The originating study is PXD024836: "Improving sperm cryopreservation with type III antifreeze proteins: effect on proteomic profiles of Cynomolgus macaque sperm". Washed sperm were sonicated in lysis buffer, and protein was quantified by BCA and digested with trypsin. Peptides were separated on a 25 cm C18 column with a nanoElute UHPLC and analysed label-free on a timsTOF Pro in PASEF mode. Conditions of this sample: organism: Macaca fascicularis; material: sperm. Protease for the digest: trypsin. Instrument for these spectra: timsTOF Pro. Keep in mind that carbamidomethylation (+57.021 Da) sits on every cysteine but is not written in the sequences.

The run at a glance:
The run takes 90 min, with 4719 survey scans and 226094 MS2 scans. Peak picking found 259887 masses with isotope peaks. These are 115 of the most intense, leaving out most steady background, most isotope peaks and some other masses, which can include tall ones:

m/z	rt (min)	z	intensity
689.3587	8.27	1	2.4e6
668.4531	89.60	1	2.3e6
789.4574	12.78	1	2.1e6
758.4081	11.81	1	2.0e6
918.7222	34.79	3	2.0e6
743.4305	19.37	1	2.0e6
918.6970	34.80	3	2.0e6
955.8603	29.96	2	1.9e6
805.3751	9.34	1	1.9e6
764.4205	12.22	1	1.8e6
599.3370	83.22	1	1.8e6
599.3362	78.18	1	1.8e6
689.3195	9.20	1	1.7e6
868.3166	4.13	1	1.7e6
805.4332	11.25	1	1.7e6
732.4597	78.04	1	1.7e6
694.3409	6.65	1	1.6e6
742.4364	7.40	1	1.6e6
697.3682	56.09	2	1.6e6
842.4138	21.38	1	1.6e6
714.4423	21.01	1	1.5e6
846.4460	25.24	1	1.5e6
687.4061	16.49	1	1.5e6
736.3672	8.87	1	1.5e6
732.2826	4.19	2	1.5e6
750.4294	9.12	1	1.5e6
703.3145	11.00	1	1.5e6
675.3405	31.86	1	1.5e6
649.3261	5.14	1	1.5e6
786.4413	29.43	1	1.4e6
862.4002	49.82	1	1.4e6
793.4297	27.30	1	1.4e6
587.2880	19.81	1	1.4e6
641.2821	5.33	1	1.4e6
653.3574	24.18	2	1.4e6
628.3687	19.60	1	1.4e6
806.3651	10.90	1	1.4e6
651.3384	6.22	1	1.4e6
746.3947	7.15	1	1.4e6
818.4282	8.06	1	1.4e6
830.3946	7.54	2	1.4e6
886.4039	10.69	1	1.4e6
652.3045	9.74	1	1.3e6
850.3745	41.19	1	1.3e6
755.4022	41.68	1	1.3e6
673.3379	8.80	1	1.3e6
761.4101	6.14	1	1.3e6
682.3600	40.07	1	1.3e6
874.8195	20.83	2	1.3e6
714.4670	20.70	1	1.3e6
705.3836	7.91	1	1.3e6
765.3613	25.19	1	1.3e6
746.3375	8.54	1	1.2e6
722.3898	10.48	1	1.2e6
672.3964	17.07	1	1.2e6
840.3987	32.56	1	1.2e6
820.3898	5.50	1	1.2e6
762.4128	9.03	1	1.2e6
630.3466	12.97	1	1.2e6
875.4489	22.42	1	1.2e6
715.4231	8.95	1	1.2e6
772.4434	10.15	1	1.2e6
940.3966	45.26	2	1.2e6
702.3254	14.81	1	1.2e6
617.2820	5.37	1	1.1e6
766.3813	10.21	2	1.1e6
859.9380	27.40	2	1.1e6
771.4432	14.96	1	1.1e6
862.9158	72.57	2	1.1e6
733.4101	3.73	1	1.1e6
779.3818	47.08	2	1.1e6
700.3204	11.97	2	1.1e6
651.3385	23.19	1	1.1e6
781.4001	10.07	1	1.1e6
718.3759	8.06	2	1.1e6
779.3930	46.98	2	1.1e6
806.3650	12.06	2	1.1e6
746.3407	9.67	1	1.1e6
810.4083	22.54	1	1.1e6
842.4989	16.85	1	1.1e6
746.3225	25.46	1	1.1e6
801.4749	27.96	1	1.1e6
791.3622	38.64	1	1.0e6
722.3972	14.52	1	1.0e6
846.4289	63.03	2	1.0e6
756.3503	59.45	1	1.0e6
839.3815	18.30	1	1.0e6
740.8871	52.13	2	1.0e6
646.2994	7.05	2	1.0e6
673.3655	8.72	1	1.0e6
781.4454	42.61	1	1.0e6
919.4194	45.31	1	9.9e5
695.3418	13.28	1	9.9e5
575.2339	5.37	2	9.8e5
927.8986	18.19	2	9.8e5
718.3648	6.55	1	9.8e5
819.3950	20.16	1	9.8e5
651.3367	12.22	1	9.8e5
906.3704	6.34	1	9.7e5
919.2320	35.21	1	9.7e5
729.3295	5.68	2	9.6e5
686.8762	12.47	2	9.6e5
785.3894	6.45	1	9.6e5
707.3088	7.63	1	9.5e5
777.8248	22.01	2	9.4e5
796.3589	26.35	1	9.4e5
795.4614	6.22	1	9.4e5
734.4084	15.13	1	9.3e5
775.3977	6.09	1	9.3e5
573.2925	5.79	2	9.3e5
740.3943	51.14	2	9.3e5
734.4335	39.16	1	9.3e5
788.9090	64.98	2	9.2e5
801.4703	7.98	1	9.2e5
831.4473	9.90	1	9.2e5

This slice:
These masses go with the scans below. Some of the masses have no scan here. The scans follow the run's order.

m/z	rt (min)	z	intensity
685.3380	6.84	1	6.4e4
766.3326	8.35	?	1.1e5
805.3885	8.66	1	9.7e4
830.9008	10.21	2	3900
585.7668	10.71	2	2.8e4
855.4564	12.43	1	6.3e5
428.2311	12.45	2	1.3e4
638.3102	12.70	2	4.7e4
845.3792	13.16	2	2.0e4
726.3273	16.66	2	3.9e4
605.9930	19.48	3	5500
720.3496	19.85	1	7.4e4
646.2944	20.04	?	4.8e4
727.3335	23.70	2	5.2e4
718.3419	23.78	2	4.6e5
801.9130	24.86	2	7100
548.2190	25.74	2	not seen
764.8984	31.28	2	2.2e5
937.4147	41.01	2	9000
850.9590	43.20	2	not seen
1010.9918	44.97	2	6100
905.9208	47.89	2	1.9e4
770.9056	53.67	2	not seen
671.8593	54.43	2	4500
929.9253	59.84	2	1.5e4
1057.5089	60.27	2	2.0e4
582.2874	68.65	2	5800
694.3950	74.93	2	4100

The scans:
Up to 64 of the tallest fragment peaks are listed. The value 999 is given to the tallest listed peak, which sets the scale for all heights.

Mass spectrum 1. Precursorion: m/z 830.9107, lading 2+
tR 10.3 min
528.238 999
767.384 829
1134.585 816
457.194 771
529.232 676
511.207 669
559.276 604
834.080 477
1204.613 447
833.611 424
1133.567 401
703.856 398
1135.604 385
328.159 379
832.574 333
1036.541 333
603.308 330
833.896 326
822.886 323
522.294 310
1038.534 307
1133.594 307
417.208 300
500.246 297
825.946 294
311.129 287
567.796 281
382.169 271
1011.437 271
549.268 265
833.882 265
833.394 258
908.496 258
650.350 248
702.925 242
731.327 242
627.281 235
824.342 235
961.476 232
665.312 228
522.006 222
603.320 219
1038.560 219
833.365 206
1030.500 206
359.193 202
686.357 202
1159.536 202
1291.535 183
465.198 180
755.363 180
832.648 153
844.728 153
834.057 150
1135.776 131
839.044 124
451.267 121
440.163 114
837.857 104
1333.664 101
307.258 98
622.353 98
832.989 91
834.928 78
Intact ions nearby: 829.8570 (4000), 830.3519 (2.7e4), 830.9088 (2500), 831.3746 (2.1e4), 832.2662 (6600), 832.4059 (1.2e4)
Best match: GAQAEAPEKEQAYLR
Posterior probability: 99%
Assignments:
b6 528.238
b5 457.194
b6-NH3 511.207
y10 1204.613
b4 328.159
y8 1036.541
y4 522.294
y9 1133.594
b4-NH3 311.129
y5 650.350
y3 451.267
y11 1333.664

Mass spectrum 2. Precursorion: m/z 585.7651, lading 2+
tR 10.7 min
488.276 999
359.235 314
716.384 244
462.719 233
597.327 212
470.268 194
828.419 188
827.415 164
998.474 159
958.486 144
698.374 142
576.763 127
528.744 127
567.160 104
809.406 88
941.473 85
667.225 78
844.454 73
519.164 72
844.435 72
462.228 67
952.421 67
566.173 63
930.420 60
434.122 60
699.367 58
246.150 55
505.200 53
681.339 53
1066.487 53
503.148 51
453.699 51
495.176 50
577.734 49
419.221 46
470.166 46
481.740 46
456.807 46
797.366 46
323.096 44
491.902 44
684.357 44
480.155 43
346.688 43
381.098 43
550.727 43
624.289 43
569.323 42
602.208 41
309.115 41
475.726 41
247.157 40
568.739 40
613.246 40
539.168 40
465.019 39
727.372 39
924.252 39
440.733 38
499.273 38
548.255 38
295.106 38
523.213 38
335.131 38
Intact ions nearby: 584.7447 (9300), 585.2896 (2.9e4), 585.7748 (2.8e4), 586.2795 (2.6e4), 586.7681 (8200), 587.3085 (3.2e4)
Best match: DGGN(-17.03)QEVEIAR
Posterior probability: 40%
Also possible: DGGNQ(-17.03)EVEIAR 25%; another sequence or form 35%
Positional isomers that this scan does not fully resolve.
Assignments for the leading candidate:
y4 488.276
y3 359.235
y6 716.384
y8-NH3^2+ 462.719
y4-H2O 470.268
y7-NH3 827.415
y9 998.474
y6-H2O 698.374
p-H2O^2+ 576.763
b6-NH3 567.160
y7 844.435
y8-H2O^2+ 462.228
b6-H2O 566.173
y2 246.150

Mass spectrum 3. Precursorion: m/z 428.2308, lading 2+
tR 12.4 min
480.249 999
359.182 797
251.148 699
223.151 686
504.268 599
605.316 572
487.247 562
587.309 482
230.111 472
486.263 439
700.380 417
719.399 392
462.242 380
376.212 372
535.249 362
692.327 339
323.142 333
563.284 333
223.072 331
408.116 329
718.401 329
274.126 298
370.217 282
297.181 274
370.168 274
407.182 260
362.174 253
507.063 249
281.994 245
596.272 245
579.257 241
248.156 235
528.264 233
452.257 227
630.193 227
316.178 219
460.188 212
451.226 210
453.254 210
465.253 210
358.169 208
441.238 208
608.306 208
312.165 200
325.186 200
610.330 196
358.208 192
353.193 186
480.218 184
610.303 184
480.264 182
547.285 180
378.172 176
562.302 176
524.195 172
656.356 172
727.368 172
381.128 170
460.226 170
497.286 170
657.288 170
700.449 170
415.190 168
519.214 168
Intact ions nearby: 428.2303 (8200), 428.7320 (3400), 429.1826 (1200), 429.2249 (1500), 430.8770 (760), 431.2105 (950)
Best match: HLTQQTK
Posterior probability: 99%
Assignments:
b4 480.249
y3-NH3 359.182
b2 251.148
a2 223.151
y4 504.268
y5 605.316
y4-NH3 487.247
y5-H2O 587.309
y4-H2O 486.263
y6-H2O 700.380
b4-H2O 462.242
y3 376.212
b6-NH3 692.327
y6 718.401
y2 248.156
a4 452.257
internal-TQQ 358.169
b5 608.306
y3-H2O 358.208

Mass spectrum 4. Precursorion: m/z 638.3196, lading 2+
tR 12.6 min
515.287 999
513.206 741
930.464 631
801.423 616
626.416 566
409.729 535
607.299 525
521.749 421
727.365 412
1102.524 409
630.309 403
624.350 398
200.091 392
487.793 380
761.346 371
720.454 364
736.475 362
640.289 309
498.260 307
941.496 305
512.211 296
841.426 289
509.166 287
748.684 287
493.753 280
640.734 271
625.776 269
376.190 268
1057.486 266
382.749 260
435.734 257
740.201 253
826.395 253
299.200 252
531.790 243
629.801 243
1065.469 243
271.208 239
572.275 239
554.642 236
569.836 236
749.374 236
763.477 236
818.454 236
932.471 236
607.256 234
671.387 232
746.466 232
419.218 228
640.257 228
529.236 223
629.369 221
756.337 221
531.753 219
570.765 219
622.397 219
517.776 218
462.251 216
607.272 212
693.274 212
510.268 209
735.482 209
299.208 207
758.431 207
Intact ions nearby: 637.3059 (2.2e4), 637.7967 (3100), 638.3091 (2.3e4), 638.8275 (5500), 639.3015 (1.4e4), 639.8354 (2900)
Best match: AQEEFRPAATR
Posterior probability: 60%
Also possible: another sequence or form 40%
Assignments:
y5 515.287
y8-NH3 930.464
y7-NH3 801.423
y7^2+ 409.729
b6 761.346
y5-NH3 498.260
p-NH3^2+ 629.801
y7 818.454
y6 671.387

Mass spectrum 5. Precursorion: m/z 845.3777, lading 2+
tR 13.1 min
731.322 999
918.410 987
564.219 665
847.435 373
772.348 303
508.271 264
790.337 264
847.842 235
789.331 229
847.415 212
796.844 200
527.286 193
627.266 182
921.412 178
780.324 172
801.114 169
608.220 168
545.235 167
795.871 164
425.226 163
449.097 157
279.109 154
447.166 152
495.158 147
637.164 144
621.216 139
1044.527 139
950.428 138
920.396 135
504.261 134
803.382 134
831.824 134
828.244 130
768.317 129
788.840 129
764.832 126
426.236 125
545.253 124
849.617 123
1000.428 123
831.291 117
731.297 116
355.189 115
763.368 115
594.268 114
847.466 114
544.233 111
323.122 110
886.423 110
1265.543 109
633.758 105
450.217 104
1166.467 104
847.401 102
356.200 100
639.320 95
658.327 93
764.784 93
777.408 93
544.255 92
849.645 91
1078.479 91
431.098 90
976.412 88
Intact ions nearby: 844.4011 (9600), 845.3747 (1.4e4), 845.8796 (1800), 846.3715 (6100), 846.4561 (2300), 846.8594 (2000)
Best match: IDPVTMDPEKPCCK
Posterior probability: 85%
Also possible: another sequence or form 15%
Assignments:
y12^2+ 731.322
y7 918.410
y4 564.219
b7 772.348
b5-H2O 508.271
y13-NH3^2+ 780.324
y13^2+ 788.840
y10 1265.543
b6-H2O 639.320

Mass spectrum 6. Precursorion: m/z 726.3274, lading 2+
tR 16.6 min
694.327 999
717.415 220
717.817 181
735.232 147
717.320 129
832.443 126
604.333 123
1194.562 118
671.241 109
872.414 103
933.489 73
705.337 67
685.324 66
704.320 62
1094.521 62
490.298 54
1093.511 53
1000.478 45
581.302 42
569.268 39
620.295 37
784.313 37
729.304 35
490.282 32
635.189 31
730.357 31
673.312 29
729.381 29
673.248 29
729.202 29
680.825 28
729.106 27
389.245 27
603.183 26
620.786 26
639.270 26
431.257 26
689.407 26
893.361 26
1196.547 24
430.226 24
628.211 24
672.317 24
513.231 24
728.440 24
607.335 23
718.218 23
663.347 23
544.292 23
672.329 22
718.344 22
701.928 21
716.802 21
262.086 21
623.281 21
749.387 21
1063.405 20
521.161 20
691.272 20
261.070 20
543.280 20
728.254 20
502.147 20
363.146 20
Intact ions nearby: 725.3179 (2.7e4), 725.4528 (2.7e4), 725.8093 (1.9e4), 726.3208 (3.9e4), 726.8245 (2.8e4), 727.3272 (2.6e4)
Best match: QM(+15.99)T(-18.01)CTDINTLTR
Posterior probability: 50%
Also possible: another sequence or form 50%
Assignments:
p-CH4SO^2+ 694.327
y6 717.415
p-NH3^2+ 717.817
b6 735.232
p-H2O^2+ 717.320
y7 832.443
y5 604.333
b6-CH4SO 671.241
y8 933.489
y9 13C 1094.521
y4 490.298
y9 1093.511
y3 389.245
b5-NH3 603.183
internal-NTLT 430.226
b9 1063.405

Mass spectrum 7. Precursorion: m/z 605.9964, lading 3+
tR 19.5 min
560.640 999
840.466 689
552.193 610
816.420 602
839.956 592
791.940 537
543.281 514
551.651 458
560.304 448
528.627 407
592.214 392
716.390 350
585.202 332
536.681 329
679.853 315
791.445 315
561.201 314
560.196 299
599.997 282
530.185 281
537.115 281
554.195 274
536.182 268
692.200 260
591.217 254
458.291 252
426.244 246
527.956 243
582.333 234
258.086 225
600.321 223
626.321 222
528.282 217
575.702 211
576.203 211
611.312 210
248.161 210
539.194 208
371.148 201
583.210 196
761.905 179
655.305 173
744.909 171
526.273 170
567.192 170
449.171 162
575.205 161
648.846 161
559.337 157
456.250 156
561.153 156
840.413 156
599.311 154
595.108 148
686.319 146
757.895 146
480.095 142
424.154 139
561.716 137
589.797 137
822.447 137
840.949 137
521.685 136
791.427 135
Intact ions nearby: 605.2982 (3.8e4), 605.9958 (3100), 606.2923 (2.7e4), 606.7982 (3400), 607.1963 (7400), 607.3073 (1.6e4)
Best match: HPPCLSQRPLATPLTK
Posterior probability: 90%
Assignments:
y15^2+ 839.956
y14^2+ 13C 791.940
b12^2+ 679.853
y14^2+ 791.445
p-H2O^3+ 599.997
y4 458.291
p-NH3^3+ 600.321
y2 248.161
y5 559.337

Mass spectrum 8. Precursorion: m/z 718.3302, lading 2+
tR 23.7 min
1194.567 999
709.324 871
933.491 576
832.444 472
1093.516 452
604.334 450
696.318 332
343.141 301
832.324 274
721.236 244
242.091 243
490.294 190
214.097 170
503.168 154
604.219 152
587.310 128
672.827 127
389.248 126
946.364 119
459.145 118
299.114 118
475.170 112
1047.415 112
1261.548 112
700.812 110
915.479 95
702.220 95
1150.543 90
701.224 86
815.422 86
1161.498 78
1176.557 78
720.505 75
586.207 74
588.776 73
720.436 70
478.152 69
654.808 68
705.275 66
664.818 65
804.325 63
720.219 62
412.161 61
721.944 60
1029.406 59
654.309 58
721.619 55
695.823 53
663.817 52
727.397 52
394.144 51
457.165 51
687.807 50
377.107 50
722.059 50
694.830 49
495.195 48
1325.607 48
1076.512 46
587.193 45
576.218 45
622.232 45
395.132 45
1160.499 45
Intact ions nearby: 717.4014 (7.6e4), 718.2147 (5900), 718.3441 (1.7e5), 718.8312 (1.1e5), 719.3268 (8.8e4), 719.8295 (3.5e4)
Best match: no peptide assigned

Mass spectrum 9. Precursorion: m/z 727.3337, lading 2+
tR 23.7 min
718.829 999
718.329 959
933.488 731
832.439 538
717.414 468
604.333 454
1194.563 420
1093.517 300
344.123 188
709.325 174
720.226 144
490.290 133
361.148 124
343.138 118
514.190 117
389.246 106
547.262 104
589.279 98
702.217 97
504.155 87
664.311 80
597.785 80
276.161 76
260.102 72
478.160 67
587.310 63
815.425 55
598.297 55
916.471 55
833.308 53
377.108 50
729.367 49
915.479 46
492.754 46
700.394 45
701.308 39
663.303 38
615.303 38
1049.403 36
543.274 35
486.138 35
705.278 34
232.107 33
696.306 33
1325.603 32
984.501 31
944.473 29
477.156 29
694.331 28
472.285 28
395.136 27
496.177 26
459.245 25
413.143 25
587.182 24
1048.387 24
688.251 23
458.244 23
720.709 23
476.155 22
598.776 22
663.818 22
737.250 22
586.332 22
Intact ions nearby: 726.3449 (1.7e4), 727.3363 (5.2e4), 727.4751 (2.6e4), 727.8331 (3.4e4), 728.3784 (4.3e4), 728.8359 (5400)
Best match: QMTCTDINTLTR
Posterior probability: 99%
Assignments:
p-H2O^2+ 13C 718.829
p-H2O^2+ 718.329
y8 933.488
y7 832.439
y6 717.414
y5 604.333
y10 1194.563
y9 1093.517
b3-NH3 344.123
b6-NH3 720.226
y4 490.290
b3 361.148
b3-H2O 343.138
y3 389.246
y9^2+ 547.262
b4-NH3 504.155
y10^2+ 597.785
y2 276.161
b2 260.102
y5-NH3 587.310
b7-NH3 833.308
internal-CTD 377.108
y8-H2O 915.479
y6-NH3 700.394
y11^2+ 663.303
a2 232.107
y11 1325.603
y4-H2O 472.285
b9-NH3 1048.387
y8-H2O^2+ 458.244
b6 737.250

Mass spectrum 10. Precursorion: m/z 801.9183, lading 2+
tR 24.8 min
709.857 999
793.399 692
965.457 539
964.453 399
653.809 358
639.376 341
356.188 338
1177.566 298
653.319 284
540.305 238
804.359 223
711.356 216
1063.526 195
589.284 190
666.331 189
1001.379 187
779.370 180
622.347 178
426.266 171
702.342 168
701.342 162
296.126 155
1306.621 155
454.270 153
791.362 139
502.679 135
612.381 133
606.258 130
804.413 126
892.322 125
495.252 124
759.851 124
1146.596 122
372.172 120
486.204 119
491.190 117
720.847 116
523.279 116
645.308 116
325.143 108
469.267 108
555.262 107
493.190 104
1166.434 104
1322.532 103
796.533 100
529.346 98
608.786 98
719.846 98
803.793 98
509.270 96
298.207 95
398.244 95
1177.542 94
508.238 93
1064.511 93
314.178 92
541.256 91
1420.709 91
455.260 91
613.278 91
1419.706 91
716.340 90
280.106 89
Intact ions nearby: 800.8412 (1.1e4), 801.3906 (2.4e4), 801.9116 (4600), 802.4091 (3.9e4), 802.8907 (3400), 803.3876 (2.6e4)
Best match: AILQNVGQNHAYFK
Posterior probability: 99%
Assignments:
y12^2+ 709.857
p-NH3^2+ 793.399
y8 964.453
b6 639.376
internal-LQN 356.188
y10 1177.566
y11^2+ 653.319
b5 540.305
y9 1063.526
y10^2+ 589.284
y6 779.370
b6-NH3 622.347
b4 426.266
y12-NH3^2+ 701.342
b11 1146.596
internal-NHAY 486.204
b5-NH3 523.279
b13-H2O^2+ 719.846
b3 298.207

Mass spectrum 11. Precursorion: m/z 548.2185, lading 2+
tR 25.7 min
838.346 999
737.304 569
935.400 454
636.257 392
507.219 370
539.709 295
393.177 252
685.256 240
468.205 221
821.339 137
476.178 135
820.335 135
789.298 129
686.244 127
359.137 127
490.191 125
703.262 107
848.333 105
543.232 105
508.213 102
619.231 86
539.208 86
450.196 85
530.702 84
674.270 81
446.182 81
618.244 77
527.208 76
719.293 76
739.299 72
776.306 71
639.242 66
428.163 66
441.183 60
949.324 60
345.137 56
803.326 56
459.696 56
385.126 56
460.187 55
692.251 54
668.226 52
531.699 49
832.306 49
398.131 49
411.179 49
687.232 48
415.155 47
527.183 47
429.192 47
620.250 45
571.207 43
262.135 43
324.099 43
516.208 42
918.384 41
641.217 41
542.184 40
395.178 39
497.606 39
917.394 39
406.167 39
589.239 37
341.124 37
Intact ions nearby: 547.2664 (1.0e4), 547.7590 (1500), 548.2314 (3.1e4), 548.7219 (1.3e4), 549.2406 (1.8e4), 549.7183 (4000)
Best match: CPTTENMDK
Posterior probability: 99%
Assignments:
y7 838.346
y6 737.304
y8 935.400
y5 636.257
y4 507.219
p-NH3^2+ 539.709
y3 393.177
b6-H2O 685.256
y8^2+ 468.205
y7-NH3 821.339
internal-TENM 476.178
y7-H2O 820.335
b6-NH3 686.244
b3 359.137
y4-NH3 490.191
b6 703.262
internal-PTTEN 543.232
y5-NH3 619.231
p-H2O^2+ 539.208
internal-PTTENM 674.270
internal-TTEN 446.182
y5-H2O 618.244
y6-H2O 719.293
b8 949.324
internal-TEN 345.137
y8-NH3^2+ 459.696
b4 460.187
internal-PTTE 429.192
b5-H2O 571.207
y2 262.135
y8-NH3 918.384
y8-H2O 917.394
b3-H2O 341.124

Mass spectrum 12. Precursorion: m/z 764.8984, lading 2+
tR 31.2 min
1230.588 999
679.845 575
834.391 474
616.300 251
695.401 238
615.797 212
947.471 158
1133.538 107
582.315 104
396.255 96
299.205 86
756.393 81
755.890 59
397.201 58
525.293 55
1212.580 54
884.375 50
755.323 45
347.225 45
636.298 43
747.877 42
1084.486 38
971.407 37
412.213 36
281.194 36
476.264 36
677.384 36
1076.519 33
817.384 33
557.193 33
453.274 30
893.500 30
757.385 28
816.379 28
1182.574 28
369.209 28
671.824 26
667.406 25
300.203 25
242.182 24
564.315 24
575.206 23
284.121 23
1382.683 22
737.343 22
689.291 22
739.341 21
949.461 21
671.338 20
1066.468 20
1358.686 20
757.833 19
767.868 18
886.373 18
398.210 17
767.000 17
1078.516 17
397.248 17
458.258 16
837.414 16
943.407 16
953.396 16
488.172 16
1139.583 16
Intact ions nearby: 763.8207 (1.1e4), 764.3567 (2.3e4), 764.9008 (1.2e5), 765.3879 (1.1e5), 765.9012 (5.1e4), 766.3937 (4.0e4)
Best match: GLKPGELPTCESLK
Posterior probability: 99%
Assignments:
y11 1230.588
y12^2+ 679.845
y7 834.391
y11^2+ 13C 616.300
b7 695.401
y11^2+ 615.797
y8 947.471
y10 1133.538
b6 582.315
b4 396.255
b3 299.205
p-NH3^2+ 756.393
p-H2O^2+ 755.890
internal-PGEL 397.201
y11-H2O 1212.580
y3 347.225
y5 636.298
internal-KPGE 412.213
b3-H2O 281.194
y4 476.264
b7-H2O 677.384
y9 1076.519
b5 453.274
b9 893.500
y7-H2O 816.379
b11 1182.574
a7 667.406
y2-H2O 242.182
b6-H2O 564.315
internal-PTCES 575.206
internal-PGE 284.121
b13 1382.683
y6 737.343
y12-NH3^2+ 671.338
y12 1358.686
y4-H2O 458.258
internal-PTCE 488.172

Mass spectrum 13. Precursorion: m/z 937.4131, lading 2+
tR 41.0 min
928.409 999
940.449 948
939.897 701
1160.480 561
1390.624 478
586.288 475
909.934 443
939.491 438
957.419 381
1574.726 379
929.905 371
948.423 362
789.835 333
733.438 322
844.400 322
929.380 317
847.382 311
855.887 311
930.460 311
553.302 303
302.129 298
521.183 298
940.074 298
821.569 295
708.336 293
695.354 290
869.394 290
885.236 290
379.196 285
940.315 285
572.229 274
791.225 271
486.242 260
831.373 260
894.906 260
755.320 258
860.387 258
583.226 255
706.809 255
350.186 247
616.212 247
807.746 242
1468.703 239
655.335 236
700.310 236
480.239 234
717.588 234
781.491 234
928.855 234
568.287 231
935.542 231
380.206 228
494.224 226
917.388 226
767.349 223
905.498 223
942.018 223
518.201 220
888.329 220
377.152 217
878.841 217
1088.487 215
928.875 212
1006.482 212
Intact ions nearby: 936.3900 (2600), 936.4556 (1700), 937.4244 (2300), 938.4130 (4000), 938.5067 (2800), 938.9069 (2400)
Best match: YHAITQEFENFDTMK
Posterior probability: 45%
Also possible: another sequence or form 55%
Assignments:
p-H2O^2+ 928.409
y9 1160.480
b5 586.288
b13-H2O^2+ 789.835
y14-NH3^2+ 847.382
y14^2+ 855.887
y3 379.196
y9-NH3^2+ 572.229
y6 755.320
b5-H2O 568.287
y4 494.224

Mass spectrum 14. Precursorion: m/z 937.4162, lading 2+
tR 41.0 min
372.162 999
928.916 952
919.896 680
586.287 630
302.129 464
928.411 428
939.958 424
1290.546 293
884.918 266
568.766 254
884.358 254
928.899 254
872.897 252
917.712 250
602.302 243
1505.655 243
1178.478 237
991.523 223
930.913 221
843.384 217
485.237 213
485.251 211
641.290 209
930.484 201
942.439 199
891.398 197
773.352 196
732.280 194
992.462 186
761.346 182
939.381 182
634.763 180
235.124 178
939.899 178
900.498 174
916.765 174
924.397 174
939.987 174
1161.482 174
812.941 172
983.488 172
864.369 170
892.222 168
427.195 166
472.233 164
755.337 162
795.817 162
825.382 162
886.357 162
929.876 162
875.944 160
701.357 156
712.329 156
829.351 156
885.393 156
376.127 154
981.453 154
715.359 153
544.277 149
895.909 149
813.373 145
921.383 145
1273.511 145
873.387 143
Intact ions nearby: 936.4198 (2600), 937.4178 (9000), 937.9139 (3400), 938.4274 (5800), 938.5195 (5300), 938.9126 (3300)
Best match: YHAITQEFENFDTMK
Posterior probability: 98%
Assignments:
b3 372.162
p-NH3^2+ 928.916
b5 586.287
p-H2O^2+ 928.411
y7 884.358
b7 843.384
b4 485.251
y5 641.290
b14^2+ 864.369
internal-ITQE 472.233
y6 755.337
b7-H2O 825.382

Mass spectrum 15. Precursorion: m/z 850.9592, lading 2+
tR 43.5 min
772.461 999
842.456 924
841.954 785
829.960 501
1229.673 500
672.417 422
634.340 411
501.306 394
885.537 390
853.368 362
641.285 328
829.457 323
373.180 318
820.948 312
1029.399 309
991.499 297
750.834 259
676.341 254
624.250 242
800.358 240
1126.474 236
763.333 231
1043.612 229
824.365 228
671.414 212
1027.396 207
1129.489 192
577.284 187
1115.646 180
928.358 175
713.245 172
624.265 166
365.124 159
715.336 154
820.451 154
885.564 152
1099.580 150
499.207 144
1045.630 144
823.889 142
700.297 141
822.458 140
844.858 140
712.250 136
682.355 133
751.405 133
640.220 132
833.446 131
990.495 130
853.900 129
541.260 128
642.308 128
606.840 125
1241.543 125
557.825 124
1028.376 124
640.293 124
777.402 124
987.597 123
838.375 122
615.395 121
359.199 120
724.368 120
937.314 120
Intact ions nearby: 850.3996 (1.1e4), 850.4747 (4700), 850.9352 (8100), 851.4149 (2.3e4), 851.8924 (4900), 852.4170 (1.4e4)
Best match: QATK(+43.01)DAGTITGLNVLR
Posterior probability: 60%
Also possible: (+43.01)-QATKDAGTITGLNVLR 25%; another sequence or form 15%
Positional isomers that this scan does not fully resolve.
Assignments for the leading candidate:
y7 772.461
p-NH3^2+ 842.456
p-H2O^2+ 841.954
y12 1229.673
y4 501.306
b6-NH3 641.285
y10 1043.612
y6 671.414
b7 715.336
y8 885.564
y14^2+ 751.405
y12-NH3^2+ 606.840
y11^2+ 557.825
b6-H2O 640.293

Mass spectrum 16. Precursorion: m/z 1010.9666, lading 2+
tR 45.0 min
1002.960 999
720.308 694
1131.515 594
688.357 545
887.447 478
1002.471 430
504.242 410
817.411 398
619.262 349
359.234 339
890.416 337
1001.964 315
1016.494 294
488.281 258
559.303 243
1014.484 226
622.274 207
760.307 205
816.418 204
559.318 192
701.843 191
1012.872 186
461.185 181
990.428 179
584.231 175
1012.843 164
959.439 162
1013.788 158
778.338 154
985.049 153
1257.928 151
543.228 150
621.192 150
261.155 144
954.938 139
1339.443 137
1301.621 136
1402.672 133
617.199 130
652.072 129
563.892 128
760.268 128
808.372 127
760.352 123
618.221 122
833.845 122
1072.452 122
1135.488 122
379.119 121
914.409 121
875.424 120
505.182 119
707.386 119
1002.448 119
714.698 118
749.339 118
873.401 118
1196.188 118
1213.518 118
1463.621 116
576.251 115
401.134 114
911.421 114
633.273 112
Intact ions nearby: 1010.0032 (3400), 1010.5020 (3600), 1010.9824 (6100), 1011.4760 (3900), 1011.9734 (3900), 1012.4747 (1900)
Best match: LFENDTGLDEAQEAEAIR
Posterior probability: 99%
Assignments:
b6 720.308
y10 1131.515
y6 688.357
y8 887.447
p-NH3^2+ 1002.471
b4 504.242
b5 619.262
y3 359.234
b8 890.416
p-H2O^2+ 1001.964
y9 1016.494
y4 488.281
b7-NH3 760.307
y7 816.418
y5 559.318
y13^2+ 701.843
b2 261.155
y12 1301.621
y13 1402.672
b8-NH3 873.401

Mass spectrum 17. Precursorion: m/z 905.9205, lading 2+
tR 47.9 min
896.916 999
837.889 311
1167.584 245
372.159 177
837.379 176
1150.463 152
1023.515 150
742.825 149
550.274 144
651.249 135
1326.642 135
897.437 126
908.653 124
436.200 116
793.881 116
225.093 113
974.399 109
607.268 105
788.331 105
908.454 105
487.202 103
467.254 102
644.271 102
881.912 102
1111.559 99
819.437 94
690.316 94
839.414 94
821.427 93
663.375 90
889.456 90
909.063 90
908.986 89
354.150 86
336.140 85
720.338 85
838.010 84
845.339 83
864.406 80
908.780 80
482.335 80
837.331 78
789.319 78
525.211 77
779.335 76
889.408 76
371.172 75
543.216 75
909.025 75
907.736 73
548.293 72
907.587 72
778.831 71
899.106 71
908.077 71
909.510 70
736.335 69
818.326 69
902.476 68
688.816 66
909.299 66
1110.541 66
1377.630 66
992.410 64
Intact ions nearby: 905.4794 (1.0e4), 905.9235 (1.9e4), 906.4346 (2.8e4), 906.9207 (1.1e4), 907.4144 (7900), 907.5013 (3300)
Best match: HSFGGGTGSGFASLLMER
Posterior probability: 90%
Assignments:
p-H2O^2+ 896.916
y11 1167.584
b3 372.159
y17^2+ 837.379
b13 1150.463
y9 1023.515
y16^2+ 793.881
b2 225.093
b11-H2O 974.399
b9 788.331
b7 644.271
y7 819.437
b3-H2O 354.150
y15^2+ 720.338
b10 845.339
b6-H2O 525.211
b6 543.216
y4 548.293
b15^2+ 688.816
y10 1110.541
b11 992.410

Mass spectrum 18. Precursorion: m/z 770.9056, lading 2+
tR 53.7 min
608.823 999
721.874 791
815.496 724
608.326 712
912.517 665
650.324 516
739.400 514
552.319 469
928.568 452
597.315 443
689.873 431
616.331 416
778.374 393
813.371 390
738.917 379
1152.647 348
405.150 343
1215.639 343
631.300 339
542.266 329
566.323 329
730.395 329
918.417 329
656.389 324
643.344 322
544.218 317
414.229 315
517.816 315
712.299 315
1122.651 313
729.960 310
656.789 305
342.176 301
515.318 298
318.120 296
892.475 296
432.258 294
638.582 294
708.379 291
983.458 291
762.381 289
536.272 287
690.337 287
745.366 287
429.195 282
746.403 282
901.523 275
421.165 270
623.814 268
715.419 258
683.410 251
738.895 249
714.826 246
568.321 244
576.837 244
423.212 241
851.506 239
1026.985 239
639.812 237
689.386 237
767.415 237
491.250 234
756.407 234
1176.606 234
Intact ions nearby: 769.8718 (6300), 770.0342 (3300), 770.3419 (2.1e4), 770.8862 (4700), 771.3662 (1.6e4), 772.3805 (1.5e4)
Best match: VPEPINLQWVM(+15.99)AK
Posterior probability: 60%
Also possible: another sequence or form 40%
Assignments:
y10^2+ 13C 608.823
y10^2+ 608.326
y5 650.324
p-CH4SO^2+ 738.917
y10 1215.639
b7-NH3 746.403

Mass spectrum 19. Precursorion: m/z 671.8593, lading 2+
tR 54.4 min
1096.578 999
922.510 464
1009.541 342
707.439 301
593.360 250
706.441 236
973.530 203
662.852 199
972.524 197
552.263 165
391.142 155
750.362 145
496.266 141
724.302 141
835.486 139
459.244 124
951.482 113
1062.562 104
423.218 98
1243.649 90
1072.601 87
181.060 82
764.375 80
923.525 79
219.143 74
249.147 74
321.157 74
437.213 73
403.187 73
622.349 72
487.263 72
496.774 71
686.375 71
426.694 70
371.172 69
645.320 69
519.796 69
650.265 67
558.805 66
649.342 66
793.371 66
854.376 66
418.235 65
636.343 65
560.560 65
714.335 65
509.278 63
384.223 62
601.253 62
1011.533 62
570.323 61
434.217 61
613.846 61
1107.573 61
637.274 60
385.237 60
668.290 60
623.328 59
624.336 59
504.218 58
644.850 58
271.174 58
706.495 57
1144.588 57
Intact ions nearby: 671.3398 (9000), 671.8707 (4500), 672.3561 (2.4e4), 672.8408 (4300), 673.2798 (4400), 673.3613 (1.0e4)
Best match: VFSSSEIYGLIK
Posterior probability: 99%
Assignments:
y10 1096.578
y8 922.510
y9 1009.541
y5 593.360
y6 706.441
p-H2O^2+ 662.852
internal-SSSE 391.142
b7 750.362
y9-H2O^2+ 496.266
y7 835.486
y11 1243.649
b4-H2O 403.187
y9-NH3^2+ 496.774
b6 637.274

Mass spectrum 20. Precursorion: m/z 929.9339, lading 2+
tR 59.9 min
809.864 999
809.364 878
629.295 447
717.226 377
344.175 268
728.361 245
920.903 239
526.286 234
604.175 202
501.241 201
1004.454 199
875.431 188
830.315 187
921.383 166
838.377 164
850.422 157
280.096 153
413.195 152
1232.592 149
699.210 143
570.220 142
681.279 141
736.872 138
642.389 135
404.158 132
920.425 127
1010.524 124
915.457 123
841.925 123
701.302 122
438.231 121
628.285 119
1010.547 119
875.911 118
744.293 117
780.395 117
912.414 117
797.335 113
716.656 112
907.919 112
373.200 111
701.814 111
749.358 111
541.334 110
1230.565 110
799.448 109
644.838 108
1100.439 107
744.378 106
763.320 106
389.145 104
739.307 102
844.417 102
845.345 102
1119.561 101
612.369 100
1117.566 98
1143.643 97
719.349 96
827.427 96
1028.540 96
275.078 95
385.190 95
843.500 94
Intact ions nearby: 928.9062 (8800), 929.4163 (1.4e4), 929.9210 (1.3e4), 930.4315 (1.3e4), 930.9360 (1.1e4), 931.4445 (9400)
Best match: AGLPCQDLEFVQFHPT
Posterior probability: 90%
Assignments:
y13^2+ 13C 809.864
y13^2+ 809.364
y5 629.295
y6 728.361
y4 501.241
y8 1004.454
y7 875.431
b8-NH3 838.377
y10 1232.592
b11 1230.565
y9 1117.566

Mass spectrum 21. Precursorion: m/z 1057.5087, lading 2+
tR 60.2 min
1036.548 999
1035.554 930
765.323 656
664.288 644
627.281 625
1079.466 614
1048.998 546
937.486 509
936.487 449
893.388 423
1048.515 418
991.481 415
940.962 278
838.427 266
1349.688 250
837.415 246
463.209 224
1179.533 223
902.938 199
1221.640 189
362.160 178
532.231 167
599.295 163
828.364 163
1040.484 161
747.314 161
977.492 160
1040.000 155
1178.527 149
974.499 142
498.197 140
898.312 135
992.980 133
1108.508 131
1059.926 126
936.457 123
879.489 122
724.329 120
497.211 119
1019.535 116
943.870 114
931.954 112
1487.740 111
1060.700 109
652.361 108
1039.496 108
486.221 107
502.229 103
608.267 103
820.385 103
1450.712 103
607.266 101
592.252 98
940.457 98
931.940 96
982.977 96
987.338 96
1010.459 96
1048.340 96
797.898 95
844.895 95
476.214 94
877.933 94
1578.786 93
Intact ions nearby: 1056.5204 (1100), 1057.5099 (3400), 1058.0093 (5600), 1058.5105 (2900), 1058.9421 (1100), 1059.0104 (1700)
Best match: LNDHFPLVVWQTGSGTQTN
Posterior probability: 99%
Assignments:
b9 13C 1036.548
b9 1035.554
y8 765.323
y7 664.288
b5 627.281
y10 1079.466
p-NH3^2+ 1048.998
b8 13C 937.486
b8 936.487
y9 893.388
p-H2O^2+ 1048.515
b18^2+ 991.481
b17^2+ 940.962
b11 1349.688
b7 837.415
y4 463.209
b10 1221.640
y3 362.160
y8-H2O 747.314
y11 1178.527
b6 724.329
internal-DHFP 497.211
b17-H2O^2+ 931.954
y14 1487.740
y5-H2O 502.229
b7-NH3 820.385
b12 1450.712
y6 607.266
b18-NH3^2+ 982.977
b14^2+ 797.898
y16-NH3^2+ 877.933

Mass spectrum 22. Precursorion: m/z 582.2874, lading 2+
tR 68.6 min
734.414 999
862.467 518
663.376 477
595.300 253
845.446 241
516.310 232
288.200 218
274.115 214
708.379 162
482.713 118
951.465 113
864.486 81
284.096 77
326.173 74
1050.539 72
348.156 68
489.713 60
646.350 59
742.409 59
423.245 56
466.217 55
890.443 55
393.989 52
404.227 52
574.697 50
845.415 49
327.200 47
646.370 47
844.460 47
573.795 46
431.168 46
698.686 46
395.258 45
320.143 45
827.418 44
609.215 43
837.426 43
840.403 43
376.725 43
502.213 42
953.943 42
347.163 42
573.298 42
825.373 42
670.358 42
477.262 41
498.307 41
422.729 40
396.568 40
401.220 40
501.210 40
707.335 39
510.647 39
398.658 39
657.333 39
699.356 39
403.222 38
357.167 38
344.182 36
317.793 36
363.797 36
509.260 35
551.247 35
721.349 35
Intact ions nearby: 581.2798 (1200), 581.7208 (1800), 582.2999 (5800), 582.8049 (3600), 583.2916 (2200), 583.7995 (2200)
Best match: DWQAFLDLR
Posterior probability: 99%
Assignments:
y6 734.414
y7 862.467
y5 663.376
y7-NH3 845.446
y4 516.310
y2 288.200
a2 274.115
b2-H2O 284.096
y5-NH3 646.350
y7-H2O 844.460
y7-H2O^2+ 422.729
b4 501.210
y3 403.222

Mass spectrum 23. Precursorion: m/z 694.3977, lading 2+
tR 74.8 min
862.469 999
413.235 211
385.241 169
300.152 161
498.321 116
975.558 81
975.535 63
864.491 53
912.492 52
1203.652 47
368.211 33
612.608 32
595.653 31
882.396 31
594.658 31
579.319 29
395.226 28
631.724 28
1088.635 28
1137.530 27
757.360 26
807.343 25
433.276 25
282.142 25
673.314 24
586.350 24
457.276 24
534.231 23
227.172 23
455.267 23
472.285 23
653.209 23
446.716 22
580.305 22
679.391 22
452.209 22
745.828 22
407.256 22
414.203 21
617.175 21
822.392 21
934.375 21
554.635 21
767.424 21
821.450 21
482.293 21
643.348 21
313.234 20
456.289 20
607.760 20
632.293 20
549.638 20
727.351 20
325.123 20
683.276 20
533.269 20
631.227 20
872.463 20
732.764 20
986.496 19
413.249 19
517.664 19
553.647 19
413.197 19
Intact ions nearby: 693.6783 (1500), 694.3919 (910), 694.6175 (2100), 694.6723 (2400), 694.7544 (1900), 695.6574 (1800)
Best match: LADLLPSVFGSLR
Posterior probability: 80%
Also possible: another sequence or form 20%
Assignments:
y8 862.469
b4 413.235
a4 385.241
b3 300.152
y9 975.558
y11 1203.652
y5 579.319
b4-H2O 395.226
y10 1088.635
b3-H2O 282.142
internal-LL 227.172

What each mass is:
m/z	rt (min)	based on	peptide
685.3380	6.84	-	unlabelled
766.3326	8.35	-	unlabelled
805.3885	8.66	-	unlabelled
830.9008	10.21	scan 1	GAQAEAPEKEQAYLR
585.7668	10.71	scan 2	DGGN(-17.03)QEVEIAR (only a guess)
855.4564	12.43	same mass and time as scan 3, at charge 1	HLTQQTK
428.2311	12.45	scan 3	HLTQQTK
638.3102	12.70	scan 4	AQEEFRPAATR (uncertain)
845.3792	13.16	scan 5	IDPVTMDPEKPCCK
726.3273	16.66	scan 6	QM(+15.99)T(-18.01)CTDINTLTR (only a guess)
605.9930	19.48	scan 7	HPPCLSQRPLATPLTK
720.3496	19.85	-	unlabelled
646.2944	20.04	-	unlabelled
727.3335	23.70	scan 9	QMTCTDINTLTR
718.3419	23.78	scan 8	unlabelled
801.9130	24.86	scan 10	AILQNVGQNHAYFK
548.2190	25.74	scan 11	CPTTENMDK
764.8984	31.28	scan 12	GLKPGELPTCESLK
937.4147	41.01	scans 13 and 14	YHAITQEFENFDTMK
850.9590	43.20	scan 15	QATK(+43.01)DAGTITGLNVLR (site uncertain)
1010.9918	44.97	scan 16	LFENDTGLDEAQEAEAIR
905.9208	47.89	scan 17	HSFGGGTGSGFASLLMER
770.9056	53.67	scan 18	VPEPINLQWVM(+15.99)AK (uncertain)
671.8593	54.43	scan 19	VFSSSEIYGLIK
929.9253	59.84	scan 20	AGLPCQDLEFVQFHPT
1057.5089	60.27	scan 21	LNDHFPLVVWQTGSGTQTN
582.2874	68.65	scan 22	DWQAFLDLR
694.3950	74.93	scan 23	LADLLPSVFGSLR (uncertain)